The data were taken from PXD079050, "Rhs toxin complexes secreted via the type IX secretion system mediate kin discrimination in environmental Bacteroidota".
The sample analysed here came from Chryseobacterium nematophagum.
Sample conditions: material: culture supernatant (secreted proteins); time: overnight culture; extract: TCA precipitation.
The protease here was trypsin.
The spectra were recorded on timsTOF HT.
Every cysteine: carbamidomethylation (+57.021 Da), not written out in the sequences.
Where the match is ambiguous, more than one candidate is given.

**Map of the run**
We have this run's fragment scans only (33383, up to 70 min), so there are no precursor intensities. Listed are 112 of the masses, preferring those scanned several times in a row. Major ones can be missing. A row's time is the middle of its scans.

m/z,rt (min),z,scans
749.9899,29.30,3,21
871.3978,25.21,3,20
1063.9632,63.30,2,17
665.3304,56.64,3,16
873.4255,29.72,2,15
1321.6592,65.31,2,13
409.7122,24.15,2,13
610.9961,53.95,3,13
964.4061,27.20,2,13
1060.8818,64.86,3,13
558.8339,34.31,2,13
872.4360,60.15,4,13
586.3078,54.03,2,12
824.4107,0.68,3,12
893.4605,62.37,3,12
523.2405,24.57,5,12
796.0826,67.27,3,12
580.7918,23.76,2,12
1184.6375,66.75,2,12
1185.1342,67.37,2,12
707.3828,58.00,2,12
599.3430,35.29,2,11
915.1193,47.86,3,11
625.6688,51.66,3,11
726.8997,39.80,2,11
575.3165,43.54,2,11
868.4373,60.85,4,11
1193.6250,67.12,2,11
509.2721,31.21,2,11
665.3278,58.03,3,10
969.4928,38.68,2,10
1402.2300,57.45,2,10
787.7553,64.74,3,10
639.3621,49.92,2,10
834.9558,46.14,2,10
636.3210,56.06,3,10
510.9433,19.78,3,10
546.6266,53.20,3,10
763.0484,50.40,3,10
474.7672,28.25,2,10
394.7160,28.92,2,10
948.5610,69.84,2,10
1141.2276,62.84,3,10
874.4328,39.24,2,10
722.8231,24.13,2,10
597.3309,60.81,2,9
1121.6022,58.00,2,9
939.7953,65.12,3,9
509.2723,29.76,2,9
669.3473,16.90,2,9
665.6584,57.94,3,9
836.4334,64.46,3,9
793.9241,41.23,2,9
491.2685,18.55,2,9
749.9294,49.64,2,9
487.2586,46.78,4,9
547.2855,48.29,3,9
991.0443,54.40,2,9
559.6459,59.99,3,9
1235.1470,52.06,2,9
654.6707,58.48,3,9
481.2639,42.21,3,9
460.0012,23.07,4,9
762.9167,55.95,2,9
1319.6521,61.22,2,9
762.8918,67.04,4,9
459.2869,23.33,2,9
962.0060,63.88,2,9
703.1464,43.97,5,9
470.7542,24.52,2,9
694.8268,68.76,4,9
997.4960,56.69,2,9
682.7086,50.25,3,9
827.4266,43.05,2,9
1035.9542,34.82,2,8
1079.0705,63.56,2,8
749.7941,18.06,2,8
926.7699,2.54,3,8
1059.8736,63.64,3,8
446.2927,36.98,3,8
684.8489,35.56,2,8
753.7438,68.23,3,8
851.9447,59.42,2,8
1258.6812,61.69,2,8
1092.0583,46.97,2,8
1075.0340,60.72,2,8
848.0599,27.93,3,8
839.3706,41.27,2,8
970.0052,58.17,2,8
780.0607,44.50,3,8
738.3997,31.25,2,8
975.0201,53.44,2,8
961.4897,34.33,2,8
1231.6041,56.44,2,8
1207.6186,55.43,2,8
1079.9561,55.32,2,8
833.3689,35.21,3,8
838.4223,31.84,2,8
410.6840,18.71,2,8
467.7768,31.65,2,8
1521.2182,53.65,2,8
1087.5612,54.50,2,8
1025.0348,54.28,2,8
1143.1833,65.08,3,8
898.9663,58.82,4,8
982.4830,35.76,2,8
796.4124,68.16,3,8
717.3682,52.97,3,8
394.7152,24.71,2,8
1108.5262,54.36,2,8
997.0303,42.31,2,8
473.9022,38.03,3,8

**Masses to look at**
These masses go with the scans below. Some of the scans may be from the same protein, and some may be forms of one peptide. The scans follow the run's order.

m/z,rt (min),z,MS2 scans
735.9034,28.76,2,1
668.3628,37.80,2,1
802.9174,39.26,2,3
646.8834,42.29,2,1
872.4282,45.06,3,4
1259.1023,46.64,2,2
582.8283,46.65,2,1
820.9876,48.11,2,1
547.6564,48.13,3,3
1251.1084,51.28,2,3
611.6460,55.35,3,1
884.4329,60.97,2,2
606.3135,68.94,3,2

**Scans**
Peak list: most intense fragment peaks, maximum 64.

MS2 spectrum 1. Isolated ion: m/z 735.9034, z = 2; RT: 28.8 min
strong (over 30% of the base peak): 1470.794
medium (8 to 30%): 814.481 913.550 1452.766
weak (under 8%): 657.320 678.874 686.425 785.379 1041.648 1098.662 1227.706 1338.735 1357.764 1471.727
Interpreted peaks: 686.425 (y6); 814.481 (y7 +Q); 913.550 (y8 +V); 1041.648 (y9 +K); 1098.662 (y10 +G); 1227.706 (y11 +E); 678.874 (y12++ +E); 657.320 (b6); 785.379 (b7 +Q); 1338.735 (y12-H2O); 1470.794 (precursor)
Peptide call: NEEGKVQGLIVER
Estimated probability: 99%
Source protein: glutaryl-CoA dehydrogenase (ETF) (D1632_09965, A0A3M7LBK6)

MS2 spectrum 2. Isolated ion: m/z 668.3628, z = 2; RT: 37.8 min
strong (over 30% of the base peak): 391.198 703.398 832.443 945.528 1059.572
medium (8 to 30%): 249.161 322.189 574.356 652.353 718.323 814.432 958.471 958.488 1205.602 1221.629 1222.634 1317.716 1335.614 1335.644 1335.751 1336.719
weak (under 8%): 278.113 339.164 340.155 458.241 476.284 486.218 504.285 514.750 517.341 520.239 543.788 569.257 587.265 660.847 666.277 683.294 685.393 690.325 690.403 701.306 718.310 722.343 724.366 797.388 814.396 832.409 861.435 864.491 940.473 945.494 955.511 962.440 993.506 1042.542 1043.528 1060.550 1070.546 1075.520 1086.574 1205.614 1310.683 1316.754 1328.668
Interpreted peaks: 517.341 (y5); 574.356 (y6 +G); 703.398 (y7 +E); 832.443 (y8 +E); 945.528 (y9 +L); 1059.572 (y10 +N); 1222.634 (y11 +Y); 391.198 (b3 +IYN); 504.285 (b4 +L); 685.393 (y7-H2O); 814.432 (y8-H2O); 1042.542 (y10-NH3); 1205.602 (y11-NH3); 249.161 (a2); 278.113 (internal-YN); 486.218 (internal-NLEE); 520.239 (internal-YNLE)
Peptide call: IYNLEEGSALVK
Estimated probability: 99%
Source protein: Large ribosomal subunit protein uL1 (rplA, A0A3M7L7P5)

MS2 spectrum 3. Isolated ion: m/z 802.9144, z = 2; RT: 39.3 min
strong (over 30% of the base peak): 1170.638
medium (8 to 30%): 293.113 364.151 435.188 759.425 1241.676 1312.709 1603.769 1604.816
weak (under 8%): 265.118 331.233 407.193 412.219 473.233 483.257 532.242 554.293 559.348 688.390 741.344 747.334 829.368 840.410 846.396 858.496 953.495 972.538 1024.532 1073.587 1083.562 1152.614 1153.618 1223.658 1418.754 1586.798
Interpreted peaks: 331.233 (y3 +IAK); 559.348 (y5 +EV); 688.390 (y6 +E); 759.425 (y7 +A); 858.496 (y8 +V); 972.538 (y9 +N); 1073.587 (y10 +T); 1170.638 (y11 +P); 1241.676 (y12 +A); 1312.709 (y13 +A); 293.113 (b2 +YE); 364.151 (b3 +A); 435.188 (b4 +A); 532.242 (b5 +P); 747.334 (b7 +TN); 846.396 (b8 +V); 1153.618 (y11-NH3); 1223.658 (y12-H2O); 829.368 (b8-NH3); 265.118 (a2); 407.193 (a4); 1604.816 (precursor); 412.219 (internal-PTNV); 483.257 (internal-PTNVA)
Peptide call: YEAAPTNVAEEVIAK
Estimated probability: 99%
Source protein: Elongation factor G (fusA, A0A3M7LG00)

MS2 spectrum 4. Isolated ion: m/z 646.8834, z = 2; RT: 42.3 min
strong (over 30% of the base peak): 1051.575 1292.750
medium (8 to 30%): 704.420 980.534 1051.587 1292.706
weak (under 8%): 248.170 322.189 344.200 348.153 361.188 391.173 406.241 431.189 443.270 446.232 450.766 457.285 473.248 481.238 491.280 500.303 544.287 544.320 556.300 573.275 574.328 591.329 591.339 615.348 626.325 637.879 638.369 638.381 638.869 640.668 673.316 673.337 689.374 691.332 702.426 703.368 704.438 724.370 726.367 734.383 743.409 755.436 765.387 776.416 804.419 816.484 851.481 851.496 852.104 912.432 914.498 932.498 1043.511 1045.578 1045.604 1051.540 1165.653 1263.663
Interpreted peaks: 591.339 (y5); 704.420 (y6 +L); 851.481 (y7 +F); 980.534 (y8 +E); 1051.575 (y9 +A); 702.426 (b6); 932.498 (b8 +TE); 1045.604 (b9 +I); 344.200 (y6-NH3++); 574.328 (y10-NH3++); 914.498 (b8-H2O); 637.879 (precursor-H2O++); 638.369 (precursor-NH3++); 1292.750 (precursor); 638.381 (precursor-H2O++ iso1); 638.869 (precursor-NH3++ iso1)
Peptide call: KLAEFLTEITK
Estimated probability: 99%
Source protein: glutaryl-CoA dehydrogenase (ETF) (D1632_09965, A0A3M7LBK6)

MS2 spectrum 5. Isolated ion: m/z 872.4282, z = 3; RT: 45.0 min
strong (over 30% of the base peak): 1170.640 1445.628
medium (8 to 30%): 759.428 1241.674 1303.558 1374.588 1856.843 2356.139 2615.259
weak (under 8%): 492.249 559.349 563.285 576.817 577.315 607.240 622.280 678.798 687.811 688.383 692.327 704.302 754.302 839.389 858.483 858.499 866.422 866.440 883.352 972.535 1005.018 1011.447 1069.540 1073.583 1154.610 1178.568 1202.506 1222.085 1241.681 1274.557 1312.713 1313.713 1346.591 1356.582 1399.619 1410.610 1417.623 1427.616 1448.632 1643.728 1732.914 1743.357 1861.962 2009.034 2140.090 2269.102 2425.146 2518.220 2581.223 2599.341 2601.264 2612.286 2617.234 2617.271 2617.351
Against scan 3, this peptide measures about 1010.45 Da heavier. Shared peaks include that scan's y6, y7, y8, y9, y10, y11, y12 and y13. Shifted by that mass: that scan's b2 to 1303.558 (b11 here), b3 to 1374.588 (b12 here), b4 to 1445.628 (b13 here), b8 to 1856.843 (b17 here).
Interpreted peaks: 559.349 (y5); 688.383 (y6 +E); 759.428 (y7 +A); 858.499 (y8 +V); 972.535 (y9 +N); 1073.583 (y10 +T); 1170.640 (y11 +P); 1241.674 (y12 +A); 1312.713 (y13 +A); 1732.914 (y16 +KYE); 1861.962 (y17 +E); 2009.034 (y18 +F); 1005.018 (y18++); 1069.540 (y19++ +E); 2269.102 (y20 +M); 2356.139 (y21 +S); 1178.568 (y21++); 1222.085 (y22++ +S); 607.240 (b6); 754.302 (b7 +F); 883.352 (b8 +E); 1011.447 (b9 +K); 1303.558 (b11 +YE); 1374.588 (b12 +A); 1445.628 (b13 +A); 1643.728 (b15 +PT); 1856.843 (b17 +NV); 576.817 (y11-H2O++); 577.315 (y11-NH3++); 2425.146 (y22-H2O); 1356.582 (b12-H2O); 678.798 (b12-H2O++); 1427.616 (b13-H2O); 1346.591 (a12); 1417.623 (a13); 866.422 (precursor-H2O+++); 2615.259 (precursor); 492.249 (internal-KYEA); 1313.713 (y13 iso1)
Peptide call: ATSSMEFEKYEAAPTNVAEEVIAK
Estimated probability: 99%
Source protein: Elongation factor G (fusA, A0A3M7LG00)

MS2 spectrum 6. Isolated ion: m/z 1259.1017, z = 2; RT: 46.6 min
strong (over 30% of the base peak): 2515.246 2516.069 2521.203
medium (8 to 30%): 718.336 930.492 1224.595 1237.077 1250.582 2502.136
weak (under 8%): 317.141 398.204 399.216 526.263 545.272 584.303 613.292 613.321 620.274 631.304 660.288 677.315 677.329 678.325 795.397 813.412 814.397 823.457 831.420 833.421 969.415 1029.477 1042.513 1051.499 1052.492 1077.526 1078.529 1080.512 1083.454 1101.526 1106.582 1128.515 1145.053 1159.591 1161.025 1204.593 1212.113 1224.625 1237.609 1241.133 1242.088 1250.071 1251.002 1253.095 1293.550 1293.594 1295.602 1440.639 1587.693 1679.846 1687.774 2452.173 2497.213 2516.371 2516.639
Interpreted peaks: 677.315 (y6); 969.415 (y8 +EY); 1083.454 (y9 +N); 1293.594 (y11 +PI); 1440.639 (y12 +F); 1587.693 (y13 +M(ox)); 1051.499 (y18++); 317.141 (b4); 631.304 (b7 +VQS); 718.336 (b8 +S); 831.420 (b9 +L); 930.492 (b10 +V); 1077.526 (b11 +M(ox)); 1224.595 (b12 +F); 660.288 (y6-NH3); 398.204 (b5-H2O); 526.263 (b6-H2O); 613.292 (b7-H2O); 813.412 (b9-H2O); 814.397 (b9-NH3); 1250.071 (precursor-H2O++); 1250.582 (precursor-NH3++)
Peptide call: SAASVQSSLVM(ox)FPINEYGSEEQK
Estimated probability: 99%
Source protein: glutaryl-CoA dehydrogenase (ETF) (D1632_09965, A0A3M7LBK6)

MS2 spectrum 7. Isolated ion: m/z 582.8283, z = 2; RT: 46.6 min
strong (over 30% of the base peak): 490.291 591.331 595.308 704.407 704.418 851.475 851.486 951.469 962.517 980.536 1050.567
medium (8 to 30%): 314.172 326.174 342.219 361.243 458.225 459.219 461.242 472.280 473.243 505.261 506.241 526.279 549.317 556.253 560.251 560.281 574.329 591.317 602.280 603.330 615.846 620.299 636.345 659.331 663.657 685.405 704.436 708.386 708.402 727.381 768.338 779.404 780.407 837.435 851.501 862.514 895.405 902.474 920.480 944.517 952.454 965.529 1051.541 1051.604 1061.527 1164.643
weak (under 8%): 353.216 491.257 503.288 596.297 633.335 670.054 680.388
Against scan 4, this peptide measures about 128.11 Da lighter. Recurring here: scan 4's y5, y6, y7 and y8. Shifted by that mass: that scan's b6 to 574.329 (b5 here).
Interpreted peaks: 361.243 (y3 +ITK); 490.291 (y4 +E); 591.331 (y5 +T); 704.418 (y6 +L); 851.486 (y7 +F); 980.536 (y8 +E); 526.279 (y9++ +A); 314.172 (b3 +LAE); 461.242 (b4 +F); 574.329 (b5 +L); 472.280 (y4-H2O); 962.517 (y8-H2O)
Peptide call: LAEFLTEITK
Estimated probability: 99%
Source protein: glutaryl-CoA dehydrogenase (ETF) (D1632_09965, A0A3M7LBK6)

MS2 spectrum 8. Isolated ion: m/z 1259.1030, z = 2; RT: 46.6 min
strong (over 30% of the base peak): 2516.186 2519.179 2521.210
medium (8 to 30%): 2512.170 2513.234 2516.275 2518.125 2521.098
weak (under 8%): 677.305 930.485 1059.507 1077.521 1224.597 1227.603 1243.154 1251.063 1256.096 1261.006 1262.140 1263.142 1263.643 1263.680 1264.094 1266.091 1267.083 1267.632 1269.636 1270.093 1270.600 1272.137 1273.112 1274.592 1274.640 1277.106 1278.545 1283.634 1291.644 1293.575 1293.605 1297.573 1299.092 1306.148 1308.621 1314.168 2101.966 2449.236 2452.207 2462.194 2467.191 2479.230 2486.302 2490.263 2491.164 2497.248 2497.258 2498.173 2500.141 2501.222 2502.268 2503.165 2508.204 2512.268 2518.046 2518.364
Same precursor as scan 6 and at about the same time. Recurring here: scan 6's b10, b11, b12, y6 and y11.
Interpreted peaks: 677.305 (y6); 1293.605 (y11); 2101.966 (y18); 930.485 (b10); 1077.521 (b11 +M(ox)); 1224.597 (b12 +F); 1059.507 (b11-H2O)
Peptide call: SAASVQSSLVM(ox)FPINEYGSEEQK
Estimated probability: 60%
Source protein: glutaryl-CoA dehydrogenase (ETF) (D1632_09965, A0A3M7LBK6), if the peptide is right

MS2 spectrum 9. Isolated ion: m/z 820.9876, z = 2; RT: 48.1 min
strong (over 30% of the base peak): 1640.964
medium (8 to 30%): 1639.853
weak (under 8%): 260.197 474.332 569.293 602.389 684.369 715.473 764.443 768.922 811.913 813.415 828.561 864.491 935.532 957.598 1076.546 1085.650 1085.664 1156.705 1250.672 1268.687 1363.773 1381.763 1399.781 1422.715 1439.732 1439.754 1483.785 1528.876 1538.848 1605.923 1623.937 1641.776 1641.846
Interpreted peaks: 260.197 (y2 +IK); 474.332 (y4 +TL); 602.389 (y5 +Q); 715.473 (y6 +I); 828.561 (y7 +L); 957.598 (y8 +E); 1085.650 (y9 +Q); 1156.705 (y10 +A); 1399.781 (y12 +EN); 764.443 (y13++ +K); 684.369 (b6); 813.415 (b7 +E); 1268.687 (b11); 1381.763 (b12 +L); 1250.672 (b11-H2O); 1363.773 (b12-H2O); 1640.964 (precursor)
Peptide call: IKENAQELIQTLIK
Estimated probability: 99%
Source protein: Large ribosomal subunit protein uL1 (rplA, A0A3M7L7P5)

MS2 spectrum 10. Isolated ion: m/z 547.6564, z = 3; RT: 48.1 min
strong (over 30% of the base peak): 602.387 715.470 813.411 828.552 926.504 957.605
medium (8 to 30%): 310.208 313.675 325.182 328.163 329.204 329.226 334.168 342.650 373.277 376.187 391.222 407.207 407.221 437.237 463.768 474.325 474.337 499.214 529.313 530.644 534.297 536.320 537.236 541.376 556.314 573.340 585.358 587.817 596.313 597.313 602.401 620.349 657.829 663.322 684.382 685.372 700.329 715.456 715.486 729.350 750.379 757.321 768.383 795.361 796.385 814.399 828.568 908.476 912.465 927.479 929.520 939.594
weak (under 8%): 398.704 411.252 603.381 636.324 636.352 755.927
The same neutral mass as scan 9, in a different charge state and at about the same time. Recurring here: scan 9's b7, y4, y5, y6, y7 and y8.
Interpreted peaks: 373.277 (y3 +LIK); 474.325 (y4 +T); 602.387 (y5 +Q); 715.470 (y6 +I); 828.552 (y7 +L); 957.605 (y8 +E); 556.314 (b5); 813.411 (b7 +QE); 407.207 (b7++); 926.504 (b8 +L); 585.358 (y5-NH3); 939.594 (y8-H2O); 755.927 (y13-NH3++); 334.168 (b6-NH3++); 796.385 (b7-NH3); 908.476 (b8-H2O)
Peptide call: IKENAQELIQTLIK
Estimated probability: 99%
Source protein: Large ribosomal subunit protein uL1 (rplA, A0A3M7L7P5)

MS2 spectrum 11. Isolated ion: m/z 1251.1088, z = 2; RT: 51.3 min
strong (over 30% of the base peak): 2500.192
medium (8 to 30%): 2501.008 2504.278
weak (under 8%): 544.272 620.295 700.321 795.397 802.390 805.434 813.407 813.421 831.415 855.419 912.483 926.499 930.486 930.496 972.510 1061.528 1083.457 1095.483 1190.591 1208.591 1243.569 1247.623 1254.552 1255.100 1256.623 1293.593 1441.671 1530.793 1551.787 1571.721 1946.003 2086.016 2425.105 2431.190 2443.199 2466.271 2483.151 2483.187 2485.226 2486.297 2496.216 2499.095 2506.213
Against scan 6, the neutral mass is about 15.99 Da lighter. Recurring here: that scan's b9, b10, y9 and y11. Moved by the same mass: scan 6's b11 to 1061.528, b12 to 1208.591, y13 to 1571.721.
Interpreted peaks: 620.295 (y5); 1083.457 (y9); 1293.593 (y11 +PI); 1571.721 (y13 +MF); 2086.016 (y18); 544.272 (b6); 831.415 (b9 +SSL); 930.486 (b10 +V); 1061.528 (b11 +M); 1208.591 (b12 +F); 700.321 (b8-H2O); 813.407 (b9-H2O); 912.483 (b10-H2O); 1190.591 (b12-H2O)
Peptide call: SAASVQSSLVMFPINEYGSEEQK
Estimated probability: 90%
Source protein: glutaryl-CoA dehydrogenase (ETF) (D1632_09965, A0A3M7LBK6)

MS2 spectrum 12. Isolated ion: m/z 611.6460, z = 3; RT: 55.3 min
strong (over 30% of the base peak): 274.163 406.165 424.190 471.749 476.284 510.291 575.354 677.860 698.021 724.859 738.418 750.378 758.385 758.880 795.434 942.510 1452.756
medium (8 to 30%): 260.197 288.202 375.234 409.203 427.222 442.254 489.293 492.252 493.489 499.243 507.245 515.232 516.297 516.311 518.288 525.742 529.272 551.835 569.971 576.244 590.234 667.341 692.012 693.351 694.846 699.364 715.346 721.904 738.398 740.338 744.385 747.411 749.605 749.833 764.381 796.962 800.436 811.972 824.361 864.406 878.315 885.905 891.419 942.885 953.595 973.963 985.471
Interpreted peaks: 288.202 (y2 +LR); 375.234 (y3 +S); 476.284 (y4 +T); 575.354 (y5 +V); 738.418 (y6 +Y); 795.434 (y7 +G); 942.510 (y8 +F); 471.749 (y8++); 758.385 (y13++); 744.385 (b7); 891.419 (b8 +M(ox)); 758.880 (y13++ iso1)
Peptide call: AFVPLSEM(ox)FGYVTSLR
Estimated probability: 99%
Source protein: Elongation factor G (fusA, A0A3M7LG00)

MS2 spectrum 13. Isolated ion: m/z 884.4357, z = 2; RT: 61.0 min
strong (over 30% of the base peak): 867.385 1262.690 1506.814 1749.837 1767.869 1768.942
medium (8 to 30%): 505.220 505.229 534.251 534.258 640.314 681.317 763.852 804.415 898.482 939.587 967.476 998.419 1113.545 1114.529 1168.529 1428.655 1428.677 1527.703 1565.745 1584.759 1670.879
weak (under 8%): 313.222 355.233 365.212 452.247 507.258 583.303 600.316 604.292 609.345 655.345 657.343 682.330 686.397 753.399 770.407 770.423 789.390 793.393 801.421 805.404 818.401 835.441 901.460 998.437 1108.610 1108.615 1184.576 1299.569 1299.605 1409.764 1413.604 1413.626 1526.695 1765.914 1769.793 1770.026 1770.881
Interpreted peaks: 534.251 (y4); 681.317 (y5 +F); 867.385 (y7 +GE); 998.419 (y8 +M); 1168.529 (y10 +GI); 1299.569 (y11 +M); 1413.604 (y13 +GG); 1526.695 (y14 +L); 763.852 (y14++); 355.233 (b3 +QIL); 600.316 (b6 +GGM); 657.343 (b7 +G); 770.423 (b8 +I); 901.460 (b9 +M); 452.247 (b5-NH3); 640.314 (b7-NH3); 753.399 (b8-NH3)
Peptide call: QILGGMGIMGEFPMMR
Estimated probability: 90%
Source protein: glutaryl-CoA dehydrogenase (ETF) (D1632_09965, A0A3M7LBK6)
Likely also present: ALGVGADAFYSLVDNEK/2 at m/z 884.94, with 604.292 (y5); 967.476 (y8); 1428.655 (y13); 1584.759 (y15)

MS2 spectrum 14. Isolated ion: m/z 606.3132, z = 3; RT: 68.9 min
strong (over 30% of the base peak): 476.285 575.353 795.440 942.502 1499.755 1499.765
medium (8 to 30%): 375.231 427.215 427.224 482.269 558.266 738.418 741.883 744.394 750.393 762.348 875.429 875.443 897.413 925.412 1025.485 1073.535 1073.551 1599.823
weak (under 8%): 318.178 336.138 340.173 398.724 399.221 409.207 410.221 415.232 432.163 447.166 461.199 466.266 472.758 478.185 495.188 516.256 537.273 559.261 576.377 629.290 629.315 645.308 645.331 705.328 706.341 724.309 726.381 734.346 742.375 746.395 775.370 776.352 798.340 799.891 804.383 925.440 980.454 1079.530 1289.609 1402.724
Compared with scan 12, this peptide measures about 16.00 Da lighter. The peaks in common include that scan's b7, y3, y4, y5, y6, y7 and y8. Shifted by that mass, divided by the ion's charge: that scan's b8 to 875.429, y13++ to 750.393.
Interpreted peaks: 375.231 (y3 +SLR); 476.285 (y4 +T); 575.353 (y5 +V); 738.418 (y6 +Y); 795.440 (y7 +G); 942.502 (y8 +F); 1073.551 (y9 +M); 537.273 (y9++); 1289.609 (y11 +SE); 645.308 (y11++); 1402.724 (y12 +L); 1499.755 (y13 +P); 750.393 (y13++); 318.178 (b3 +AFV); 415.232 (b4 +P); 744.394 (b7 +LSE); 875.429 (b8 +M); 1079.530 (b10 +FG); 741.883 (y13-NH3++); 726.381 (b7-H2O); 336.138 (internal-MFG); 495.188 (internal-SEMF); 705.328 (internal-PLSEMF)
Peptide call: AFVPLSEMFGYVTSLR
Estimated probability: 99%
Source protein: Elongation factor G (fusA, A0A3M7LG00)

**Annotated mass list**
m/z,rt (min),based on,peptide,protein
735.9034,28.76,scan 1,NEEGKVQGLIVER,glutaryl-CoA dehydrogenase (ETF) (A0A3M7LBK6)
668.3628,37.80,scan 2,IYNLEEGSALVK,rplA
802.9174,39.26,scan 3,YEAAPTNVAEEVIAK,fusA
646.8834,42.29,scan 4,KLAEFLTEITK,glutaryl-CoA dehydrogenase (ETF) (A0A3M7LBK6)
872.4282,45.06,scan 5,ATSSMEFEKYEAAPTNVAEEVIAK,fusA
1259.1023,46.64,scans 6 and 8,SAASVQSSLVM(ox)FPINEYGSEEQK,glutaryl-CoA dehydrogenase (ETF) (A0A3M7LBK6)
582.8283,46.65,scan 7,LAEFLTEITK,glutaryl-CoA dehydrogenase (ETF) (A0A3M7LBK6)
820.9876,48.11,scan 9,IKENAQELIQTLIK,rplA
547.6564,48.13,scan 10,IKENAQELIQTLIK,rplA
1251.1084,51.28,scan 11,SAASVQSSLVMFPINEYGSEEQK,glutaryl-CoA dehydrogenase (ETF) (A0A3M7LBK6)
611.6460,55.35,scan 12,AFVPLSEM(ox)FGYVTSLR,fusA
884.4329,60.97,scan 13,QILGGMGIMGEFPMMR,glutaryl-CoA dehydrogenase (ETF) (A0A3M7LBK6)
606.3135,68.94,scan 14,AFVPLSEMFGYVTSLR,fusA

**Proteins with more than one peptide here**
- Scans 1, 4, 6, 7, 11 and 13: 5 peptides of glutaryl-CoA dehydrogenase (ETF) (D1632_09965, A0A3M7LBK6). These scans cover residues 99-121, 186-198, 293-303 and 345-360 of its 392 residues. Scan 8 may belong here too.
- Scans 2, 9 and 10: 2 peptides of Large ribosomal subunit protein uL1 (rplA, A0A3M7L7P5). These scans cover residues 20-31 and 185-198 of its 230 residues.
- Scans 3, 5, 12 and 14: 3 peptides of Elongation factor G (fusA, A0A3M7LG00). These scans cover residues 657-672 and 679-702 of its 705 residues.